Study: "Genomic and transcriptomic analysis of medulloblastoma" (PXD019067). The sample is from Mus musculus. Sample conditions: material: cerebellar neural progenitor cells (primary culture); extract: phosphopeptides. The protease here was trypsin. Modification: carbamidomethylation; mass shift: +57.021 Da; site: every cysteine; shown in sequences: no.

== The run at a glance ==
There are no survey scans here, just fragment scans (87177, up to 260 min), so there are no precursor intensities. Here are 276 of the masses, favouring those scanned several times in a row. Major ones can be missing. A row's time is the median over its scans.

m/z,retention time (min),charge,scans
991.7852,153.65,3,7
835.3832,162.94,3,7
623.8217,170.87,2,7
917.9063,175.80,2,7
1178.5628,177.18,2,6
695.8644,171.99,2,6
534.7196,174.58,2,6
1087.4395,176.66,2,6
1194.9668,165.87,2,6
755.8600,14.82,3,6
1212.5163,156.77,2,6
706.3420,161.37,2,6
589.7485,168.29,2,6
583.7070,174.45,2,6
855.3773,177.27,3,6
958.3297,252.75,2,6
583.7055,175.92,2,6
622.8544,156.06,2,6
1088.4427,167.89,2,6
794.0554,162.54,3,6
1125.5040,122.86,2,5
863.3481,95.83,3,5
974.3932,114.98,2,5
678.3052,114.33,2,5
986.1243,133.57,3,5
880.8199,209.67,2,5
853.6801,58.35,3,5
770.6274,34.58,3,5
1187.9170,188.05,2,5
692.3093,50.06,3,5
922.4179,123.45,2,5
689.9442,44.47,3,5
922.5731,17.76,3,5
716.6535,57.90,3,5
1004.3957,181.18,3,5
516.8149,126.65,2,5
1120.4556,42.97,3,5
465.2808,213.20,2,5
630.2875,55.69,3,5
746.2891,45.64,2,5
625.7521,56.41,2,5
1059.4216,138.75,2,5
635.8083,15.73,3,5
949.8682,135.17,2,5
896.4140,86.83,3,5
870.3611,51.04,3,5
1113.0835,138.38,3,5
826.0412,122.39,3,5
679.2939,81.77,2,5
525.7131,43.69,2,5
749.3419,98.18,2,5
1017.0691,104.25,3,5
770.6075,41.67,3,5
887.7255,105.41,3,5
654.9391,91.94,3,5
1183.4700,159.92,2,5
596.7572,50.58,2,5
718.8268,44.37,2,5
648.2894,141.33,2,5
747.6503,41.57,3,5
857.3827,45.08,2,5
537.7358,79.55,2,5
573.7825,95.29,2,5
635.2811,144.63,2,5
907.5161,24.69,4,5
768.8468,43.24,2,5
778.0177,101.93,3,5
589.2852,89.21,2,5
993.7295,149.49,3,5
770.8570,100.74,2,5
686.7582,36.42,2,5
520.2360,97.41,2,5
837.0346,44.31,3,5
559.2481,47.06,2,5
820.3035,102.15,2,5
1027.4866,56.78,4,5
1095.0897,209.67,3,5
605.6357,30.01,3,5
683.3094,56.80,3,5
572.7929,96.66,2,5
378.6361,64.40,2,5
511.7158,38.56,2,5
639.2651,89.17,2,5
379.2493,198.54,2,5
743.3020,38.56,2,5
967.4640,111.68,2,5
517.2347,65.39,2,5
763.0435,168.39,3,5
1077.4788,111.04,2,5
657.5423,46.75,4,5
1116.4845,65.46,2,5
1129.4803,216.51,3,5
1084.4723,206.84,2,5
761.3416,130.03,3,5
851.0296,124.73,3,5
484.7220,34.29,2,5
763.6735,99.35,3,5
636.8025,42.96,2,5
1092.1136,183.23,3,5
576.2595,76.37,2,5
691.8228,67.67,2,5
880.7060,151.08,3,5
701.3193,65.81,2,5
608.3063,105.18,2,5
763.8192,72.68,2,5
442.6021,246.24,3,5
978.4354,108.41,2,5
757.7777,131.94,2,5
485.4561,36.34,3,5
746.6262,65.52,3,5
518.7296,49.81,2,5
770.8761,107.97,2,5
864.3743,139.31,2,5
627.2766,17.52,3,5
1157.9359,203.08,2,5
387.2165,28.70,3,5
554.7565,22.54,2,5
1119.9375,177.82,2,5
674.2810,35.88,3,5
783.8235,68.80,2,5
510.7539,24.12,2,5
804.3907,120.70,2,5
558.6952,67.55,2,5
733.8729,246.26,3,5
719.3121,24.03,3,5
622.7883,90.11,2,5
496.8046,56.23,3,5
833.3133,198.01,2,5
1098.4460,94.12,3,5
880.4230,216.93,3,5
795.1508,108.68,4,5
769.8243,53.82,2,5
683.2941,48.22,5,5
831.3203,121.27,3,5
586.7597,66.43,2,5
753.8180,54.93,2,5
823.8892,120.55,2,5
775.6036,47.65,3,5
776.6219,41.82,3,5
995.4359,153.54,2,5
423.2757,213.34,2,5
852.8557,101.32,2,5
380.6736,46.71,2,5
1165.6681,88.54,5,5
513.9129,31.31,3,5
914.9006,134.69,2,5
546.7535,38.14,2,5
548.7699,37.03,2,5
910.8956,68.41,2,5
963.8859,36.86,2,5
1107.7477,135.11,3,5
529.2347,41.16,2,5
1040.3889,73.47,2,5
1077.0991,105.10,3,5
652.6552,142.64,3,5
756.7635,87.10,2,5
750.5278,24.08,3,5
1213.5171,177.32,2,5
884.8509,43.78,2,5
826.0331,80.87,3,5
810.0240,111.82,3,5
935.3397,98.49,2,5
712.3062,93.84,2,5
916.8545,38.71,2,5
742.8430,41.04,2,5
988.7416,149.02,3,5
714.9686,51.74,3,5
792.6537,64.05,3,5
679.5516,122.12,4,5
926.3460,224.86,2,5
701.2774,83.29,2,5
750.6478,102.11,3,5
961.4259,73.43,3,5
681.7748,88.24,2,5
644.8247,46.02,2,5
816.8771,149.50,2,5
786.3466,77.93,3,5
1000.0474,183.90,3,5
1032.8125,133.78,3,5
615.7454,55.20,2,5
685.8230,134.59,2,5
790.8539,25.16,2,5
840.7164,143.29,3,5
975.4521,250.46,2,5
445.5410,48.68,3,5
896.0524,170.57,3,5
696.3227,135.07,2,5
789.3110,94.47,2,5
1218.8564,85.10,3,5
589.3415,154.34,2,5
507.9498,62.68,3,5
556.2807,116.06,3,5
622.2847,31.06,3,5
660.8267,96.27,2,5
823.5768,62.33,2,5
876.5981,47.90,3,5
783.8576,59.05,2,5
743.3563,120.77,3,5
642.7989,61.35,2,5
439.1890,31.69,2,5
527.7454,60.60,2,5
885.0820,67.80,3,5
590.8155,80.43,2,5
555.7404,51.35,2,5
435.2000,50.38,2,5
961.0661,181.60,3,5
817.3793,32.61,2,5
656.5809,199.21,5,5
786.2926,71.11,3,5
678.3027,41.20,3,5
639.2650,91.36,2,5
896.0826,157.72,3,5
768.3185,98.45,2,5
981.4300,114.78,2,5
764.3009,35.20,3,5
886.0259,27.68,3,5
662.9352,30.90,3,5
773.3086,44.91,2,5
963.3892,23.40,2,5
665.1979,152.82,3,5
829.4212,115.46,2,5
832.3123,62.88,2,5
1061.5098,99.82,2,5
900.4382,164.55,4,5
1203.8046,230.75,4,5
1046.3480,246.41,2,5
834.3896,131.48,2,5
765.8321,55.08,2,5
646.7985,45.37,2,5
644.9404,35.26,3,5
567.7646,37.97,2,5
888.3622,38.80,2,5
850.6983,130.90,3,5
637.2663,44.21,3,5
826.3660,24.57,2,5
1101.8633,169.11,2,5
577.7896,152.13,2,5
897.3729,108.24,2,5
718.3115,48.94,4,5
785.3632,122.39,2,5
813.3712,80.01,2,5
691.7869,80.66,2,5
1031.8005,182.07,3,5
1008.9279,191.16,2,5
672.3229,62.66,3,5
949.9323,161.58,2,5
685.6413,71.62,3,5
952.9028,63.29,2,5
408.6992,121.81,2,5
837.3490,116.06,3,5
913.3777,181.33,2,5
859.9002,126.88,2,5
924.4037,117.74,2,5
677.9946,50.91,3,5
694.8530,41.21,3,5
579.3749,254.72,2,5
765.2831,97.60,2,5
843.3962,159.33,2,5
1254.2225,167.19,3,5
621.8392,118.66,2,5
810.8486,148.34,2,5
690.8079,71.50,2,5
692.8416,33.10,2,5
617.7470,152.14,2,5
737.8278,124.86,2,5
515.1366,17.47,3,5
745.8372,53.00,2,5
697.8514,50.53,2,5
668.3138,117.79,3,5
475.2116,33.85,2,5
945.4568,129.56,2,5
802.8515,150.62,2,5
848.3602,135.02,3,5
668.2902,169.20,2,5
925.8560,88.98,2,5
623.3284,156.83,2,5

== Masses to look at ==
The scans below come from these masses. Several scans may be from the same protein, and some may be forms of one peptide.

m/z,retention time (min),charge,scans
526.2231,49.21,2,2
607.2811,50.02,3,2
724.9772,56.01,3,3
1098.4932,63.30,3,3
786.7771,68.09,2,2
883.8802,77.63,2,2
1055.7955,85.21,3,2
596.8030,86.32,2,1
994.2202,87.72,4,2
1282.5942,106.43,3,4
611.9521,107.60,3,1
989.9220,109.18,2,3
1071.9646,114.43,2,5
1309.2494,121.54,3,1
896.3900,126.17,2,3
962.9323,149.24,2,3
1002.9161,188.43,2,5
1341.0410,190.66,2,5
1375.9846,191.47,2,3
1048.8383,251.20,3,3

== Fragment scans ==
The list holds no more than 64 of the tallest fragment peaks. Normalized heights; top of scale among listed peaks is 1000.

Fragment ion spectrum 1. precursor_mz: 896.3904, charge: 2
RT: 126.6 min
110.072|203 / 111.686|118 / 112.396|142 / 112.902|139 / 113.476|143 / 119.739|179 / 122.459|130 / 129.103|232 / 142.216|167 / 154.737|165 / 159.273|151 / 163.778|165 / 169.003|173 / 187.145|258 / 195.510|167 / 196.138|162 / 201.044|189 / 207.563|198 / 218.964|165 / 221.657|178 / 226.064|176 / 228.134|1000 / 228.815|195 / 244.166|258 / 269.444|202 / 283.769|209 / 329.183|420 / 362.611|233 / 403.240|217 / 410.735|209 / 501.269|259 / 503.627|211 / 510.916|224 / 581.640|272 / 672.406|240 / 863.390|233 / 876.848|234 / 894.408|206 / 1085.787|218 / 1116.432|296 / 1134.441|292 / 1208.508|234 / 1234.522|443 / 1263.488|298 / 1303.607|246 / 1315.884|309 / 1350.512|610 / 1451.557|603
Possible identities:
1. GGLLTSEEDSGFSTS(ph)PK (likely)
2. GGLLTSEEDSGFS(ph)TSPK (unlikely)
3. GGLLTSEEDSGFST(ph)SPK (unlikely)
Assigned peaks for the leading candidate: 129.103 -> y_1-H2O | 228.134 -> b_3 | 244.166 -> y_2 | 501.269 -> y_5-H3PO4 | 1116.432 -> y_10-H2O | 1134.441 -> y_10 | 1263.488 -> y_11 | 1350.512 -> y_12 | 1451.557 -> y_13

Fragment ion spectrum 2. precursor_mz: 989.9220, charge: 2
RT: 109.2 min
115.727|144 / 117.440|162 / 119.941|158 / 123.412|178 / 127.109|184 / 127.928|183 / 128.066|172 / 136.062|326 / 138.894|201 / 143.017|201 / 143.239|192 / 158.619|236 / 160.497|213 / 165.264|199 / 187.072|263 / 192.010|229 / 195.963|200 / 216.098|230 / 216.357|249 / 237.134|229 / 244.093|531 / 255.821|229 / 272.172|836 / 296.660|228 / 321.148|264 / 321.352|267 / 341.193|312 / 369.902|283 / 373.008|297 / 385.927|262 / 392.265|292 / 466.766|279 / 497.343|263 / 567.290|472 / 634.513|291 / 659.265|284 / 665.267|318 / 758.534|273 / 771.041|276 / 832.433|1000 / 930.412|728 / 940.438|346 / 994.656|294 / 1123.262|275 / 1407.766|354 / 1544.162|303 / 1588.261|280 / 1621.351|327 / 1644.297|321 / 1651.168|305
Possible identities:
1. GEGVS(ph)QVGPGTPPAPES(ph)PR (likely)
2. GEGVSQVGPGT(ph)PPAPES(ph)PR (unlikely)
Assigned peaks for the leading candidate: 187.072 -> b_2 | 216.098 -> a_3 | 244.093 -> b_3 | 272.172 -> y_2 | 341.193 -> y_3-H3PO4 | 567.290 -> y_5-H3PO4 | 665.267 -> y_5 | 832.433 -> y_8-H3PO4 | 930.412 -> y_8

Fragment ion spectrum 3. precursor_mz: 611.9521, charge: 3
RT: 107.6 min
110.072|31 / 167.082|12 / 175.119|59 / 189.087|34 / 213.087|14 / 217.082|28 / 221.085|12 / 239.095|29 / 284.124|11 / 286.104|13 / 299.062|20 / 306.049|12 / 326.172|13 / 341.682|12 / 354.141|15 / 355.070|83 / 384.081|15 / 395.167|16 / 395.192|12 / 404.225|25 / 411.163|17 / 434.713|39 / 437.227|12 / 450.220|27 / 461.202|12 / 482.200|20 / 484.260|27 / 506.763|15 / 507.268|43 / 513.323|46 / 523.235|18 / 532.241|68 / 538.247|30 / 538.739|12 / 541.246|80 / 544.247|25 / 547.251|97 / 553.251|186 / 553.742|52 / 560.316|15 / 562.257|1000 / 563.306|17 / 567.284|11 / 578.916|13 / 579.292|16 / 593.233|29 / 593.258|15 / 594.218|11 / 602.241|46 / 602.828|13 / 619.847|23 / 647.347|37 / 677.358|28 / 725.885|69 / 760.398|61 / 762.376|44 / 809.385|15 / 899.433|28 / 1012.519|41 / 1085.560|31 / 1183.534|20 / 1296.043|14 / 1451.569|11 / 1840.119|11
Possible identities:
1. SES(ph)PDLILHDSGVSAAR (confident)
Assigned peaks: 110.072 -> imm(H) | 175.119 -> y_1 | 189.087 -> a_2 | 217.082 -> b_2 | 286.104 -> b_3-H3PO4 | 326.172 -> internal PDL | 384.081 -> b_3 | 404.225 -> y_4 | 450.220 -> y_9++ | 484.260 -> y_14+++ | 506.763 -> y_10++ | 560.316 -> y_6 | 563.306 -> y_11++ | 579.292 -> prec-H3PO4+++ | 619.847 -> y_12++ | 647.347 -> y_7 | 677.358 -> y_13++ | 725.885 -> y_14++ | 760.398 -> y_15-H3PO4++ | 762.376 -> y_8 | 809.385 -> y_15++ | 899.433 -> y_9 | 1012.519 -> y_10

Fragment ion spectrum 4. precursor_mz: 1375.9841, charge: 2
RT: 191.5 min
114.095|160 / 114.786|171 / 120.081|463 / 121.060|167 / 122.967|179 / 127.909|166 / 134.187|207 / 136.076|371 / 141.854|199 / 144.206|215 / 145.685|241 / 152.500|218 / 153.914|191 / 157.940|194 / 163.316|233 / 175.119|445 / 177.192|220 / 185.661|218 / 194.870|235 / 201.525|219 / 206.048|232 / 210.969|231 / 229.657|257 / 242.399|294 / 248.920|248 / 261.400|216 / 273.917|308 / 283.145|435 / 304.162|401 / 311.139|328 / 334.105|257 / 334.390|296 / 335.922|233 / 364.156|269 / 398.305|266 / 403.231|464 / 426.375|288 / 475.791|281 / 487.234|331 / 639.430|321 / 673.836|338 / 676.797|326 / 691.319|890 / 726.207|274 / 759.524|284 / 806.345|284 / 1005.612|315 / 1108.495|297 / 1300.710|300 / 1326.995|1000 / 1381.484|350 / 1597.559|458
Possible identities:
1. YFGFDDLS(ph)ESEDDDDDDCQVER (probable)
Assigned peaks: 120.081 -> imm(F) | 136.076 -> imm(Y) | 175.119 -> y_1 | 283.145 -> a_2 | 304.162 -> y_2 | 311.139 -> b_2 | 403.231 -> y_3 | 691.319 -> y_5 | 806.345 -> y_6 | 1326.995 -> prec-H3PO4++ | 1381.484 -> y_11 | 1597.559 -> y_13

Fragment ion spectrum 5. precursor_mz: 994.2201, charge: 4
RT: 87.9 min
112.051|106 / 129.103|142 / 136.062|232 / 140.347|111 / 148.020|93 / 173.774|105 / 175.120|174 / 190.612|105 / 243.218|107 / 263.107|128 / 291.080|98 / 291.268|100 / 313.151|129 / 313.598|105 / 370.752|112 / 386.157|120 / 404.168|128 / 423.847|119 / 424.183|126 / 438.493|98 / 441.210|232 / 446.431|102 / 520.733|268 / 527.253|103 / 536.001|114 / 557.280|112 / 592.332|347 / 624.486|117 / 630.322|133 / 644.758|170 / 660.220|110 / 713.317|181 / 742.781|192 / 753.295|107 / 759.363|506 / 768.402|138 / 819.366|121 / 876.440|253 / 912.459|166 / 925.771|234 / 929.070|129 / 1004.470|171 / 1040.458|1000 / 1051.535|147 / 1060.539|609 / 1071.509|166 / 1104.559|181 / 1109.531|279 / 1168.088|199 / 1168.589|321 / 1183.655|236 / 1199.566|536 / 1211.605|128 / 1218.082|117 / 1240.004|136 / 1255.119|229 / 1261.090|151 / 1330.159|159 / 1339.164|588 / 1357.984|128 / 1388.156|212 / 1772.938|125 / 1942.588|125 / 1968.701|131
Possible identities:
1. KANSTQEPSQQPASSGASPLSASEGPES(ph)PGSSRPSVAGLR (probable)
Assigned peaks: 175.120 -> y_1 | 313.151 -> internal PSQ | 441.210 -> internal PSQQ | 527.253 -> b_10-H2O++ | 592.332 -> y_12++ | 630.322 -> b_6 | 759.363 -> b_7 | 768.402 -> y_16-H3PO4++ | 876.440 -> y_18-H3PO4++ | 925.771 -> y_29+++ | 1004.470 -> y_20++ | 1060.539 -> y_22-H3PO4++ | 1071.509 -> b_10 | 1109.531 -> y_22++ | 1168.088 -> y_25-H3PO4++ | 1168.589 -> y_25-H3PO4++ isotope | 1183.655 -> y_12 | 1199.566 -> b_11 | 1211.605 -> y_26-H3PO4++ | 1255.119 -> y_27-H3PO4++ | 1339.164 -> y_29-H3PO4++ | 1388.156 -> y_29++

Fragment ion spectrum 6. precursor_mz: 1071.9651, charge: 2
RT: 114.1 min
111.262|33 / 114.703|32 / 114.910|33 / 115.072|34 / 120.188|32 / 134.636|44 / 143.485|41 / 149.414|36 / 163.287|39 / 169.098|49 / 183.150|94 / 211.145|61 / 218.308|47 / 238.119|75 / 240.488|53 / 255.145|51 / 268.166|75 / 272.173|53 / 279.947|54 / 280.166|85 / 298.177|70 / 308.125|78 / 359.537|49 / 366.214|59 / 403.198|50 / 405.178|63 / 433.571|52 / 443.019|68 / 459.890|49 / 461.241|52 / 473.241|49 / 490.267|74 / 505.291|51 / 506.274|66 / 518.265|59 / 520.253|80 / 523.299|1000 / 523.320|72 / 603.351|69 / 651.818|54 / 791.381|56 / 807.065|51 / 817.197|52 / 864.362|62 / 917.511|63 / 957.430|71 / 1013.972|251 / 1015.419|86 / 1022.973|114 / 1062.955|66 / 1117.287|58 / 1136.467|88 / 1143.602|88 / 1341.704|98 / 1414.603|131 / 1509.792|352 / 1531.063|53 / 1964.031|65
Possible identities:
1. LPSYGLCESGNTSSS(ph)PPGPR (likely)
2. LPSYGLCESGNTS(ph)SSPPGPR (unlikely)
Assigned peaks for the leading candidate: 183.150 -> a_2 | 211.145 -> b_2 | 255.145 -> y_2-NH3 | 272.173 -> y_2 | 280.166 -> b_3-H2O | 298.177 -> b_3 | 308.125 -> internal SYG | 405.178 -> internal PSYG | 461.241 -> b_4 | 490.267 -> a_5 | 506.274 -> y_5-NH3 | 518.265 -> b_5 | 523.299 -> y_5 | 791.381 -> b_7 | 864.362 -> y_8 | 1015.419 -> y_19++ | 1022.973 -> prec-H3PO4++ | 1062.955 -> prec-H2O++ | 1136.467 -> y_11 | 1414.603 -> y_14-H3PO4

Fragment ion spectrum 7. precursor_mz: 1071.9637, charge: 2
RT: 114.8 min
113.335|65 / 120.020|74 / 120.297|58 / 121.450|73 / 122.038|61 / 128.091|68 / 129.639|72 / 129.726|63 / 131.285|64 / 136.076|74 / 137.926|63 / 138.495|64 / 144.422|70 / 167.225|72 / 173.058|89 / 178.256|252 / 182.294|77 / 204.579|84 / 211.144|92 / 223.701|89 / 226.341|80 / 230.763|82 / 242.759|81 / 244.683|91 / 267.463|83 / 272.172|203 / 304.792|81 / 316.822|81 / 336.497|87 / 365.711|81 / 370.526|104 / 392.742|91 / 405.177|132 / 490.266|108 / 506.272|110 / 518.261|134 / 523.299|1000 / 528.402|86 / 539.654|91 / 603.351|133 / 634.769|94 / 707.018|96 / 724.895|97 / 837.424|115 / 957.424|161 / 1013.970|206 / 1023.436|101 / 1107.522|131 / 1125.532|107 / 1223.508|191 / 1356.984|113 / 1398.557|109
Possible identities:
1. LPSYGLCESGNTSSS(ph)PPGPR (possible)
2. LPSYGLCESGNTS(ph)SSPPGPR (unlikely)
3. LPSYGLCESGNT(ph)SSSPPGPR (unlikely)
4. LPSYGLCESGNTSS(ph)SPPGPR (unlikely)
Assigned peaks for the leading candidate: 136.076 -> imm(Y) | 211.144 -> b_2 | 272.172 -> y_2 | 405.177 -> internal PSYG | 490.266 -> a_5 | 506.272 -> y_5-NH3 | 518.261 -> b_5 | 523.299 -> y_5 | 1125.532 -> y_12-H3PO4 | 1223.508 -> y_12

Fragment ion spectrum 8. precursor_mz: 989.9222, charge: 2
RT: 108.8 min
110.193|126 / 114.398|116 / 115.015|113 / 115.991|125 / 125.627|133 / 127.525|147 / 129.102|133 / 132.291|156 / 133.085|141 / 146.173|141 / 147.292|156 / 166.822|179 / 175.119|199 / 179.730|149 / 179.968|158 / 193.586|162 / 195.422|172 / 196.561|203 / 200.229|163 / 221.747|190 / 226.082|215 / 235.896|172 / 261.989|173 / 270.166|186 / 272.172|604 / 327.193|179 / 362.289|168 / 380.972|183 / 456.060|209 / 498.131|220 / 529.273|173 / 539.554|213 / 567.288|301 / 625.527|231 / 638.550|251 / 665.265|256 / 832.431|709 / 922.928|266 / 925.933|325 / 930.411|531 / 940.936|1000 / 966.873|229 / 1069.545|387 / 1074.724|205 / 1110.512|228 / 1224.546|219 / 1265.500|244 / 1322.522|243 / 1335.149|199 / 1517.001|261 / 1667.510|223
Possible identities:
1. GEGVSQVGPGT(ph)PPAPES(ph)PR (probable)
Assigned peaks: 175.119 -> y_1 | 226.082 -> b_3-H2O | 272.172 -> y_2 | 567.288 -> y_5-H3PO4 | 665.265 -> y_5 | 832.431 -> y_8-H3PO4 | 930.411 -> y_8 | 940.936 -> prec-H3PO4++ | 1224.546 -> y_12-H3PO4 | 1265.500 -> y_11 | 1322.522 -> y_12

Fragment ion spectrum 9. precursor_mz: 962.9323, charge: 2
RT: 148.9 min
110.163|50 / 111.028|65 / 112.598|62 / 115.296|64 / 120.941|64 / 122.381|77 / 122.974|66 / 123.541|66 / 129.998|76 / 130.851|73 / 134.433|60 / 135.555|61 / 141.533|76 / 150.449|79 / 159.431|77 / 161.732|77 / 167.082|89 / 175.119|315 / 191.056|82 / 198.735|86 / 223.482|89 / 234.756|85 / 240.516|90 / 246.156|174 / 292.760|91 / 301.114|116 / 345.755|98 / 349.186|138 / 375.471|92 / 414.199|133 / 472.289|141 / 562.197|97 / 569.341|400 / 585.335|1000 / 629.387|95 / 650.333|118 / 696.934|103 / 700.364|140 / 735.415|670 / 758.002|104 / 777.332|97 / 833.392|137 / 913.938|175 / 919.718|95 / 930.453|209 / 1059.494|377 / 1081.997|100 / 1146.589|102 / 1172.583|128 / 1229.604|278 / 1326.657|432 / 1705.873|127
Possible identities:
1. SSGSLS(ph)PGLETEDPLEAR (possible)
2. SSGS(ph)LSPGLETEDPLEAR (unlikely)
3. S(ph)SGSLSPGLETEDPLEAR (unlikely)
Assigned peaks for the leading candidate: 175.119 -> y_1 | 246.156 -> y_2 | 301.114 -> b_4-H2O | 414.199 -> b_5-H2O | 585.335 -> y_5 | 700.364 -> y_6 | 913.938 -> prec-H3PO4++ | 930.453 -> y_8 | 1059.494 -> y_9 | 1172.583 -> y_10 | 1229.604 -> y_11 | 1326.657 -> y_12

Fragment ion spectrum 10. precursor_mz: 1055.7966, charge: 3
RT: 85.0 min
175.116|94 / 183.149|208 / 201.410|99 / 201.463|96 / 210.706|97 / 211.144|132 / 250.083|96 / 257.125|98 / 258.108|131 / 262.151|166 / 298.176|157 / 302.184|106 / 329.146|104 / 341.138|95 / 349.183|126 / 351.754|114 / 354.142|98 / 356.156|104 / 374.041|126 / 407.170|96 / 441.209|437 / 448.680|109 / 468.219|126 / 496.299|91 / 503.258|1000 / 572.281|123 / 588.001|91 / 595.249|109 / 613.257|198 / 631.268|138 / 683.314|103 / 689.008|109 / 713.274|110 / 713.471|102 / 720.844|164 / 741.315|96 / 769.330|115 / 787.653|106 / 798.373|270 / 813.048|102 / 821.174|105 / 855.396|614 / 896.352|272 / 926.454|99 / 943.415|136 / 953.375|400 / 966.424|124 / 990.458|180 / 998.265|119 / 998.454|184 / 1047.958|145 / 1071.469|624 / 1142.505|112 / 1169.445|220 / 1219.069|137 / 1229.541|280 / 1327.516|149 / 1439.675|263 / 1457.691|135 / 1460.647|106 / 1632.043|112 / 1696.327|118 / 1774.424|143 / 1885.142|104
Possible identities:
1. ANSTQEPSQQPASSGASPLSASEGPES(ph)PGSSR (probable)
Assigned peaks: 183.149 -> internal PL-CO | 211.144 -> internal PL | 257.125 -> internal QQ | 258.108 -> internal QE | 262.151 -> y_2 | 298.176 -> internal SPL | 329.146 -> internal PGSS | 349.183 -> y_3 | 356.156 -> b_4-H2O | 441.209 -> internal PSQQ | 448.680 -> y_8++ | 503.258 -> y_5 | 572.281 -> y_6-H3PO4 | 613.257 -> b_6-H2O | 631.268 -> b_6 | 769.330 -> y_15++ | 798.373 -> y_8-H3PO4 | 855.396 -> y_9-H3PO4 | 896.352 -> y_8 | 943.415 -> b_9 | 953.375 -> y_9 | 1047.958 -> y_22++ | 1071.469 -> b_10 | 1142.505 -> y_12-H3PO4 | 1169.445 -> y_11 | 1219.069 -> y_26-H3PO4++ | 1229.541 -> y_13-H3PO4 | 1327.516 -> y_13 | 1439.675 -> y_15-H3PO4

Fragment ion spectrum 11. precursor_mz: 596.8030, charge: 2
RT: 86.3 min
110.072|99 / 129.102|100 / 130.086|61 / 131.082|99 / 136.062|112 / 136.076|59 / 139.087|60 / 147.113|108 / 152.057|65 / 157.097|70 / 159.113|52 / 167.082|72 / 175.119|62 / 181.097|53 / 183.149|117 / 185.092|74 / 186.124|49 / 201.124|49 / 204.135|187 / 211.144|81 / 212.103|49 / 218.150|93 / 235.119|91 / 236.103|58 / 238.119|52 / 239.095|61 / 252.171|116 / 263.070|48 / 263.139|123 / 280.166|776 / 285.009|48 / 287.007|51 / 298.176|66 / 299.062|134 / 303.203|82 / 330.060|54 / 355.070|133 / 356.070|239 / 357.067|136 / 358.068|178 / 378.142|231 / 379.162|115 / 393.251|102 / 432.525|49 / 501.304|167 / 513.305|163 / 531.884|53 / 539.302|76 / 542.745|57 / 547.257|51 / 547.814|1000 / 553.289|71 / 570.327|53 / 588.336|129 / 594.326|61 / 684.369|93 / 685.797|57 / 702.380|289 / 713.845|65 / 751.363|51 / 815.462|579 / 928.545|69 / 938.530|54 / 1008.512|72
Possible identities:
1. S(ph)PLLNSPTVGK (confident)
Assigned peaks: 129.102 -> y_1-H2O | 130.086 -> y_1-NH3 | 147.113 -> y_1 | 157.097 -> internal VG | 167.082 -> b_2-H3PO4 | 183.149 -> internal PL-CO | 185.092 -> internal SP | 186.124 -> y_2-H2O | 201.124 -> internal TV | 204.135 -> y_2 | 211.144 -> internal PL | 280.166 -> b_3-H3PO4 | 298.176 -> internal PTV | 303.203 -> y_3 | 378.142 -> b_3 | 393.251 -> b_4-H3PO4 | 501.304 -> y_5 | 513.305 -> y_10++ | 547.814 -> prec-H3PO4++ | 570.327 -> y_6-H2O | 588.336 -> y_6 | 594.326 -> b_6-H3PO4 | 684.369 -> y_7-H2O | 702.380 -> y_7 | 815.462 -> y_8 | 928.545 -> y_9

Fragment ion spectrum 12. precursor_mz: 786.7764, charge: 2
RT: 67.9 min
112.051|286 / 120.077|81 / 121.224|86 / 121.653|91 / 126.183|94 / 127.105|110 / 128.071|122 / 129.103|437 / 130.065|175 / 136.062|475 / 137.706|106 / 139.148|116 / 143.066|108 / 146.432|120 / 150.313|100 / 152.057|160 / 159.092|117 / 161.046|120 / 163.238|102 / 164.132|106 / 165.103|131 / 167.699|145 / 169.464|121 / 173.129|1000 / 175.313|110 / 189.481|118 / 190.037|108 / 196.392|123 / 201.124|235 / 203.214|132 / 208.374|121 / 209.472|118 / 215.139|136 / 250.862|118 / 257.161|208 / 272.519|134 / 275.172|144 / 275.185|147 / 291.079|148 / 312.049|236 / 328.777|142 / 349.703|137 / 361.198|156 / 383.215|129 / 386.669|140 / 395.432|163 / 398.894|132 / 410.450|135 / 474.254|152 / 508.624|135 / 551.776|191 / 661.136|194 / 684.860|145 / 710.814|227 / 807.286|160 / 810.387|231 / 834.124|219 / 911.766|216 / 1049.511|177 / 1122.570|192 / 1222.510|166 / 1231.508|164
Possible identities: no peptide assigned

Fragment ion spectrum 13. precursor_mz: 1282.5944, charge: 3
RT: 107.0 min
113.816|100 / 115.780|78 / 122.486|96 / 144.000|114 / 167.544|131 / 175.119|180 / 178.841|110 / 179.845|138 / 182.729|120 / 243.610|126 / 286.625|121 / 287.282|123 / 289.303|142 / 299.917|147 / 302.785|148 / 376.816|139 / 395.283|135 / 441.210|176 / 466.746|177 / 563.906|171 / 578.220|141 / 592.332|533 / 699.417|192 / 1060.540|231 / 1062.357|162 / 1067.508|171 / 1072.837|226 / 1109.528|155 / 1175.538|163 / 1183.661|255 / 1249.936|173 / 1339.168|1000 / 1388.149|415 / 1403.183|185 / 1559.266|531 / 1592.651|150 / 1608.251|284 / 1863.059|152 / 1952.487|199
Possible identities:
1. ANSTQEPSQQPASSGASPLSASEGPES(ph)PGSSRPSVAGLR (unlikely)
2. ANSTQEPSQQPASSGASPLSAS(ph)EGPESPGSSRPSVAGLR (unlikely)
3. ANSTQEPSQQPASSGASPLS(ph)ASEGPESPGSSRPSVAGLR (unlikely)
Assigned peaks for the leading candidate: 175.119 -> y_1 | 441.210 -> internal PSQQ | 592.332 -> y_12++ | 699.417 -> y_7 | 1060.540 -> y_22-H3PO4++ | 1109.528 -> y_22++ | 1183.661 -> y_12 | 1249.936 -> prec-H3PO4+++ | 1339.168 -> y_29-H3PO4++ | 1388.149 -> y_29++ | 1403.183 -> y_30-H3PO4++ | 1559.266 -> y_33-H3PO4++ | 1608.251 -> y_33++

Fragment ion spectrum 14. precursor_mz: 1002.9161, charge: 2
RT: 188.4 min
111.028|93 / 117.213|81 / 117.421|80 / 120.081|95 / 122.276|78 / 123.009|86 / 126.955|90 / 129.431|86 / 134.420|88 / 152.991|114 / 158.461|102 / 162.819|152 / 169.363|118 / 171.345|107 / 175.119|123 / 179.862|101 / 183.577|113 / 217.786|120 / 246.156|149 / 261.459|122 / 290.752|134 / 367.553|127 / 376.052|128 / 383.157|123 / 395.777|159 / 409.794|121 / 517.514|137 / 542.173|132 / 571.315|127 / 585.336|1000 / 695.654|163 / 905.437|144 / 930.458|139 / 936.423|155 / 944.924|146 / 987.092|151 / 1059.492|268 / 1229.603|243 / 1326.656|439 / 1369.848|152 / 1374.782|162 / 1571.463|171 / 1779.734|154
Possible identities:
1. S(ph)SGSLS(ph)PGLETEDPLEAR (unlikely)
2. SSGS(ph)LS(ph)PGLETEDPLEAR (unlikely)
3. SS(ph)GSLS(ph)PGLETEDPLEAR (unlikely)
4. S(ph)SGS(ph)LSPGLETEDPLEAR (unlikely)
Assigned peaks for the leading candidate: 175.119 -> y_1 | 246.156 -> y_2 | 585.336 -> y_5 | 930.458 -> y_8 | 1059.492 -> y_9 | 1229.603 -> y_11 | 1326.656 -> y_12

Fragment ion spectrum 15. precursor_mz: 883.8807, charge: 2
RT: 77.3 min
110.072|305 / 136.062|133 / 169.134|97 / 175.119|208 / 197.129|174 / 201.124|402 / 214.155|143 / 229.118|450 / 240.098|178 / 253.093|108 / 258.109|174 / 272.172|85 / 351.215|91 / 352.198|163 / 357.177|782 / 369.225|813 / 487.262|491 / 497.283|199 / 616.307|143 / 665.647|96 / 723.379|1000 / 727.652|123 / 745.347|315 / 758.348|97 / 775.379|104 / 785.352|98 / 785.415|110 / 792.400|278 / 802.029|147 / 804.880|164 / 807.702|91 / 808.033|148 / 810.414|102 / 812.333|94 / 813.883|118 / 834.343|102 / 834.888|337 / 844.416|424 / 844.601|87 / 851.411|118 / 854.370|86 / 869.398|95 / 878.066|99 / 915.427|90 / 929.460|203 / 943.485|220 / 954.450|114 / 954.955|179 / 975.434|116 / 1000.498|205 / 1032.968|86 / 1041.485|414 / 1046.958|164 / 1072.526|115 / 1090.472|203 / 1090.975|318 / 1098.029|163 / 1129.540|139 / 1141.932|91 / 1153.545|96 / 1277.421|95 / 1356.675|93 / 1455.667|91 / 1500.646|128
Possible identities:
1. VPSS(ph)DEEVVEEPQSR (likely)
2. VPS(ph)SDEEVVEEPQSR (unlikely)
Assigned peaks for the leading candidate: 169.134 -> a_2 | 175.119 -> y_1 | 197.129 -> b_2 | 487.262 -> y_4 | 616.307 -> y_5 | 745.347 -> y_6 | 785.352 -> y_14-H3PO4++ | 834.343 -> y_14++ | 834.888 -> prec-H3PO4++ | 844.416 -> y_7 | 943.485 -> y_8 | 1072.526 -> y_9

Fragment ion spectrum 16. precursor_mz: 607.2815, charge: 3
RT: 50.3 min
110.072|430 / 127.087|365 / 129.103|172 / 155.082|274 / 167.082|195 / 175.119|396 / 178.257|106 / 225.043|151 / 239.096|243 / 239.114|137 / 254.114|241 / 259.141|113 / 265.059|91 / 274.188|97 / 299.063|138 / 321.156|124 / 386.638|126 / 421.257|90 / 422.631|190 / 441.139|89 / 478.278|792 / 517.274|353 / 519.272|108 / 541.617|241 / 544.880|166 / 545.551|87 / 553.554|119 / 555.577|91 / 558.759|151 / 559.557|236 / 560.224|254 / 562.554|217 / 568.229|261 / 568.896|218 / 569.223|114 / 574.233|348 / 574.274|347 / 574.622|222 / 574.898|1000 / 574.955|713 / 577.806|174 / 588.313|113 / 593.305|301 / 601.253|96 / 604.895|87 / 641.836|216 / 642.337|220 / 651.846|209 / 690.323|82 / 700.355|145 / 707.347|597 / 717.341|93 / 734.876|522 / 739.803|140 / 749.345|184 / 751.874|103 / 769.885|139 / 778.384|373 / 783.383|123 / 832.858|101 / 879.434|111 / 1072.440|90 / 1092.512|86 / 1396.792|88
Possible identities:
1. S(ph)PSWQRPNQAAPSTGR (probable)
Assigned peaks: 167.082 -> b_2-H3PO4 | 175.119 -> y_1 | 254.114 -> b_3-H3PO4 | 259.141 -> y_5++ | 265.059 -> b_2 | 517.274 -> y_5 | 574.622 -> prec-H3PO4+++ | 577.806 -> y_11++ | 588.313 -> y_6 | 641.836 -> y_12++ | 642.337 -> y_12++ isotope | 734.876 -> y_13++ | 769.885 -> y_14-NH3++ | 778.384 -> y_14++

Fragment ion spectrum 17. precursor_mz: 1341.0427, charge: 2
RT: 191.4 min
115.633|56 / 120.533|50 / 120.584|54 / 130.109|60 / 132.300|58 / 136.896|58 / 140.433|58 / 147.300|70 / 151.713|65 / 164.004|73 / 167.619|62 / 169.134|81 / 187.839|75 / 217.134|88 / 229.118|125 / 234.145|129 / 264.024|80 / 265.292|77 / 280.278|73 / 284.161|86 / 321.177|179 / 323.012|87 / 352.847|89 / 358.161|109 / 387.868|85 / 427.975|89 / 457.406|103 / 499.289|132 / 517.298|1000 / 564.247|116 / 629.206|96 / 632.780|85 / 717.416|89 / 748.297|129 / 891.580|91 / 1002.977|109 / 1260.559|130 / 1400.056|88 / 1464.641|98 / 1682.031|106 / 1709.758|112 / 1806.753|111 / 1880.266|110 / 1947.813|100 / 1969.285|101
Possible identities:
1. VEEEDTGDPFGFDS(ph)DDESLPVSSK (probable)
Assigned peaks: 229.118 -> b_2 | 234.145 -> y_2 | 284.161 -> internal PVS | 321.177 -> y_3 | 358.161 -> b_3 | 499.289 -> y_5-H2O | 517.298 -> y_5 | 564.247 -> internal PFGFD | 717.416 -> y_7 | 1260.559 -> y_12-H3PO4 | 1464.641 -> y_14-H3PO4 | 1806.753 -> y_16

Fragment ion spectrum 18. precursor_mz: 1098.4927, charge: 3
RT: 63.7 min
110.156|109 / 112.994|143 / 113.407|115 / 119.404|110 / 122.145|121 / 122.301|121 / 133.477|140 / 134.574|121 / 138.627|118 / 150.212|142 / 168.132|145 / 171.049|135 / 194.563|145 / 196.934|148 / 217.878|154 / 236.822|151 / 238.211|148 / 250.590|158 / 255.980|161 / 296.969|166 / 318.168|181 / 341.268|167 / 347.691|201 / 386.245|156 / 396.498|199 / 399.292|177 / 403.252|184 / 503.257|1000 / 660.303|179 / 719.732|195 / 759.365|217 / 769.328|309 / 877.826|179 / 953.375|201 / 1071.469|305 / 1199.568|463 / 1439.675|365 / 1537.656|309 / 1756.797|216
Relative to scan 10, the neutral mass is about 128.09 Da heavier. The peaks in common include scan 10's y_5, y_9 and y_15++. Shifted by that mass: scan 10's b_6 to 759.365 (b_7 here), b_10 to 1199.568 (b_11 here).
Possible identities:
1. KANSTQEPSQQPASSGASPLSASEGPES(ph)PGSSR (possible)
Assigned peaks: 503.257 -> y_5 | 759.365 -> b_7 | 769.328 -> y_15++ | 953.375 -> y_9 | 1071.469 -> y_11-H3PO4 | 1199.568 -> b_11 | 1439.675 -> y_15-H3PO4 | 1537.656 -> y_15

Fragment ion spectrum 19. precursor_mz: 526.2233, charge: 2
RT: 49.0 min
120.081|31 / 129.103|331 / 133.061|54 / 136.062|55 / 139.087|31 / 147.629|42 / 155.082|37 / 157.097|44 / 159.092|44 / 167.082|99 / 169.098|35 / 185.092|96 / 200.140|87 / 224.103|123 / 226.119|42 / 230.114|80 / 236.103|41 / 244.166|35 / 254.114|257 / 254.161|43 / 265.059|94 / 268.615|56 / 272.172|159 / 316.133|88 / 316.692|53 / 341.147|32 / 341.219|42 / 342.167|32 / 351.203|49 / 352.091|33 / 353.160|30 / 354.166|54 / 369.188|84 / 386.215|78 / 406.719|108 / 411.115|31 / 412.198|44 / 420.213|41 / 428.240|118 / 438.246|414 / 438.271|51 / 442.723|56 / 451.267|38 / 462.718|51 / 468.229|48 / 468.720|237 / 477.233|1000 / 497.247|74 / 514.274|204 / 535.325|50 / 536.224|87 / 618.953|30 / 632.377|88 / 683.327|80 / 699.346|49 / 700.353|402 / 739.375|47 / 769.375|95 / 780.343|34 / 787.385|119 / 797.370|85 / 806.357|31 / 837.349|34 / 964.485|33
Possible identities:
1. S(ph)PSWQRPN (confident)
Assigned peaks: 133.061 -> y_1 | 157.097 -> internal PS-CO | 159.092 -> imm(W) | 167.082 -> b_2-H3PO4 | 185.092 -> internal PS | 230.114 -> y_2 | 254.114 -> b_3-H3PO4 | 254.161 -> internal RP | 265.059 -> b_2 | 342.167 -> y_5-NH3++ | 352.091 -> b_3 | 369.188 -> y_3-NH3 | 386.215 -> y_3 | 442.723 -> y_7++ | 477.233 -> prec-H3PO4++ | 497.247 -> y_4-NH3 | 514.274 -> y_4 | 683.327 -> y_5-NH3 | 700.353 -> y_5 | 769.375 -> y_6-H2O | 787.385 -> y_6

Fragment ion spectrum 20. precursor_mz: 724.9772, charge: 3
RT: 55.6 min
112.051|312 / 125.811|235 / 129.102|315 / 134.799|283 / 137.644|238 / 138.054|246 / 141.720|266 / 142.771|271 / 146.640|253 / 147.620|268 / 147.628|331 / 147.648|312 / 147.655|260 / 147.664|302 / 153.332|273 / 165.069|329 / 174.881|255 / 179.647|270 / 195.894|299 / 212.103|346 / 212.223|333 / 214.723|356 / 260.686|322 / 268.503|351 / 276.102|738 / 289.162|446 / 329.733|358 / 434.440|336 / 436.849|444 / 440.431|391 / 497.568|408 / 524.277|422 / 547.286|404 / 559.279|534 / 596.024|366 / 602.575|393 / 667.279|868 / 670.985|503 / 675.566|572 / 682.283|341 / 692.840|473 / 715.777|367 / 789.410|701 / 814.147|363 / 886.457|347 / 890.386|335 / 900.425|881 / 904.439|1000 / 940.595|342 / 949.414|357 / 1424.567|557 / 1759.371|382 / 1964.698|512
Possible identities:
1. M(ox)QAESQS(ph)PTNVDLEDKER (probable)
Assigned peaks: 212.103 -> b_2-CH4SO | 276.102 -> b_2 | 547.286 -> y_4 | 559.279 -> y_9++ | 692.840 -> y_12-H3PO4++ | 789.410 -> y_6 | 900.425 -> y_16-H3PO4++ | 904.439 -> y_7 | 949.414 -> y_16++

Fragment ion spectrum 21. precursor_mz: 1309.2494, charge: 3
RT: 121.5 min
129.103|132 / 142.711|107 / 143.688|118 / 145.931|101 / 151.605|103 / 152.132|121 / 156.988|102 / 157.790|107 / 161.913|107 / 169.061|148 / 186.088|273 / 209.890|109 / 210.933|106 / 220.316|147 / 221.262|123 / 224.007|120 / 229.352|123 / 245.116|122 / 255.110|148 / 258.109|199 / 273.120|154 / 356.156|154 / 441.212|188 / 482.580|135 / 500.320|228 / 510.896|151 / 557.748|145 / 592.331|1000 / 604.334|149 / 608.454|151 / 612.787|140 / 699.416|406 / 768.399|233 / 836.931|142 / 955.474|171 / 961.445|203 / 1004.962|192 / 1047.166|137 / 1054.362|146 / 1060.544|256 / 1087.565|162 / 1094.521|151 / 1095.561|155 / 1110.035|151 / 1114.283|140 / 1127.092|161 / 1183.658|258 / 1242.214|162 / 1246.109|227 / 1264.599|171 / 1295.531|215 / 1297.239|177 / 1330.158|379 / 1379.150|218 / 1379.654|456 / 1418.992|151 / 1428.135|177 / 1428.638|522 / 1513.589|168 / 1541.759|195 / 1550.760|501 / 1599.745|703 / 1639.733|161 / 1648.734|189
Possible identities:
1. ANSTQEPSQQPASSGAS(ph)PLSASEGPES(ph)PGSSRPSVAGLR (unlikely)
2. ANSTQEPSQQPAS(ph)SGASPLSASEGPES(ph)PGSSRPSVAGLR (unlikely)
3. ANSTQEPSQQPASS(ph)GASPLSASEGPES(ph)PGSSRPSVAGLR (unlikely)
Assigned peaks for the leading candidate: 169.061 -> b_2-NH3 | 186.088 -> b_2 | 255.110 -> b_3-H2O | 273.120 -> b_3 | 356.156 -> b_4-H2O | 441.212 -> internal PSQQ | 592.331 -> y_12++ | 699.416 -> y_7 | 768.399 -> y_16-H3PO4++ | 955.474 -> y_20-H3PO4++ | 1060.544 -> y_22-H3PO4++ | 1183.658 -> y_12 | 1379.150 -> y_29-H3PO4++ | 1379.654 -> y_29-H3PO4++ isotope | 1428.135 -> y_29++ | 1428.638 -> y_29++ isotope | 1639.733 -> y_33-NH3++

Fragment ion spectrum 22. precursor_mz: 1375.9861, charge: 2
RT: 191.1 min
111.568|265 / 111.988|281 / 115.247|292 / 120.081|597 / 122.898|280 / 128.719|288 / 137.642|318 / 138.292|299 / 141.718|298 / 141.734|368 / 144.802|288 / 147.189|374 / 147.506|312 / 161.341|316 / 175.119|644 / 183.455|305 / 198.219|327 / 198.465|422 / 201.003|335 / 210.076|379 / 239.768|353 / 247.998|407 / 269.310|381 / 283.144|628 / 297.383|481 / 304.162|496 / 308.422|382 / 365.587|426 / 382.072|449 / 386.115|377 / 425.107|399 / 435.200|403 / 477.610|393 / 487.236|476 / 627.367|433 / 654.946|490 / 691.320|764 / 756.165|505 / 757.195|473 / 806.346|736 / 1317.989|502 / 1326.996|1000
Possible identities:
1. YFGFDDLSES(ph)EDDDDDDCQVER (possible)
2. YFGFDDLS(ph)ESEDDDDDDCQVER (unlikely)
Assigned peaks for the leading candidate: 120.081 -> imm(F) | 175.119 -> y_1 | 283.144 -> a_2 | 304.162 -> y_2 | 691.320 -> y_5 | 806.346 -> y_6 | 1326.996 -> prec-H3PO4++

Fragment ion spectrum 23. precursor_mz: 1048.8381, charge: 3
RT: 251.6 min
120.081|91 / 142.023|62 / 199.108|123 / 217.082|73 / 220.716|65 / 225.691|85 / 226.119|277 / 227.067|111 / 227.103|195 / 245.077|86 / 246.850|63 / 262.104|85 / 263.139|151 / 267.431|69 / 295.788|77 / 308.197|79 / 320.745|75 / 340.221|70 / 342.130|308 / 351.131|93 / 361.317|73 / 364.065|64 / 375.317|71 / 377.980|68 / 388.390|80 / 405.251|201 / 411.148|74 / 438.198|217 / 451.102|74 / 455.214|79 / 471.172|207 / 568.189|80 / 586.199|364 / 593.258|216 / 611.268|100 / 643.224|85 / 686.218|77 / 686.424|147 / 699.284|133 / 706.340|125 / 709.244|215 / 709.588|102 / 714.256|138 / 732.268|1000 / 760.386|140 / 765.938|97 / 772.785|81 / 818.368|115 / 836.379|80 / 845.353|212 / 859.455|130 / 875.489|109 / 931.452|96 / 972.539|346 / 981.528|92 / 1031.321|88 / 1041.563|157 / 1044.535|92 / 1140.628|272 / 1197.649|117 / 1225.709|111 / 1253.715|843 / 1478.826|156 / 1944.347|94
Possible identities:
1. APLPPPLPEEVIPQPDSS(ph)LEILPEDEDGA (possible)
2. APLPPPLPEEVIPQPDS(ph)SLEILPEDEDGA (possible)
Assigned peaks for the leading candidate: 262.104 -> y_3 | 308.197 -> internal PLP | 342.130 -> internal PED | 405.251 -> internal PLPP | 438.198 -> internal PQPD | 455.214 -> internal PEEV | 471.172 -> internal PEDE | 586.199 -> internal PEDED | 643.224 -> internal PEDEDG | 686.424 -> b_7 | 709.244 -> internal PDSS(ph)LE | 714.256 -> y_7-H2O | 732.268 -> y_7 | 845.353 -> y_8 | 1041.563 -> b_10 | 1140.628 -> b_11 | 1253.715 -> b_12 | 1478.826 -> b_14

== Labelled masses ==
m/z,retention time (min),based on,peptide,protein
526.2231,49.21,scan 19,S(ph)PSWQRPN,Pdlim5
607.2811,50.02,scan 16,S(ph)PSWQRPNQAAPSTGR,Pdlim5
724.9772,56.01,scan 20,M(ox)QAESQS(ph)PTNVDLEDKER,Tnks1bp1
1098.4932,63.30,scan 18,KANSTQEPSQQPASSGASPLSASEGPES(ph)PGSSR (uncertain),"Pdlim5, if the peptide is right"
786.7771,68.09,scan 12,unknown,-
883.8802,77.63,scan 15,VPSS(ph)DEEVVEEPQSR (site uncertain),Tnks1bp1
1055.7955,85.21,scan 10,ANSTQEPSQQPASSGASPLSASEGPES(ph)PGSSR,Pdlim5
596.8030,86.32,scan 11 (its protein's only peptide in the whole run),S(ph)PLLNSPTVGK,Hoxa3 (rests on one peptide)
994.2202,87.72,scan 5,KANSTQEPSQQPASSGASPLSASEGPES(ph)PGSSRPSVAGLR,Pdlim5
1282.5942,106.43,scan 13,ANSTQEPSQQPASSGASPLSASEGPES(ph)PGSSRPSVAGLR (only a guess),"Pdlim5, if the peptide is right"
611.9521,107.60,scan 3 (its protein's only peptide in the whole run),SES(ph)PDLILHDSGVSAAR,Sp9 (rests on one peptide)
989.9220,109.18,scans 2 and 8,GEGVSQVGPGT(ph)PPAPES(ph)PR,Tnks1bp1
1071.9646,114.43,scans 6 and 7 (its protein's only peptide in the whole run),LPSYGLCESGNTSSS(ph)PPGPR (site uncertain),Calcoco1 (rests on one peptide)
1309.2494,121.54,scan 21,ANSTQEPSQQPASSGAS(ph)PLSASEGPES(ph)PGSSRPSVAGLR (only a guess),"Pdlim5, if the peptide is right"
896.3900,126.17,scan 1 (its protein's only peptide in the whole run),GGLLTSEEDSGFSTS(ph)PK (site uncertain),Znf148 (rests on one peptide)
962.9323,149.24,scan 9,SSGSLS(ph)PGLETEDPLEAR (site uncertain),Tnks1bp1
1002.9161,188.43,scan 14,S(ph)SGSLS(ph)PGLETEDPLEAR (only a guess),"Tnks1bp1, if the peptide is right"
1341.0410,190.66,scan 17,VEEEDTGDPFGFDS(ph)DDESLPVSSK,Wapl
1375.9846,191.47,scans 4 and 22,YFGFDDLS(ph)ESEDDDDDDCQVER,Wapl
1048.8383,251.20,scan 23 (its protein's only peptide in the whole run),APLPPPLPEEVIPQPDSS(ph)LEILPEDEDGA (site uncertain),Tbc1d17 (rests on one peptide)

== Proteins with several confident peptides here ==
- Scans 2, 8, 9, 15 and 20: 4 peptides of 182 kDa tankyrase-1-binding protein (Tnks1bp1, P58871). These scans cover residues 523-541, 1057-1074, 1370-1387 and 1609-1623 of its 1720 residues. Scan 14 may belong here too.
- Scans 4 and 17: 2 peptides of Wings apart-like protein homolog (Wapl, Q65Z40). These scans cover residues 64-87 and 461-482 of its 1200 residues. Scan 22 may belong here too.
- Scans 5, 10, 16 and 19: 4 peptides of PDZ and LIM domain protein 5 (Pdlim5, Q8CI51). These scans cover residues 305-344 and 359-374 of its 591 residues. Scans 13, 18 and 21 may belong here too.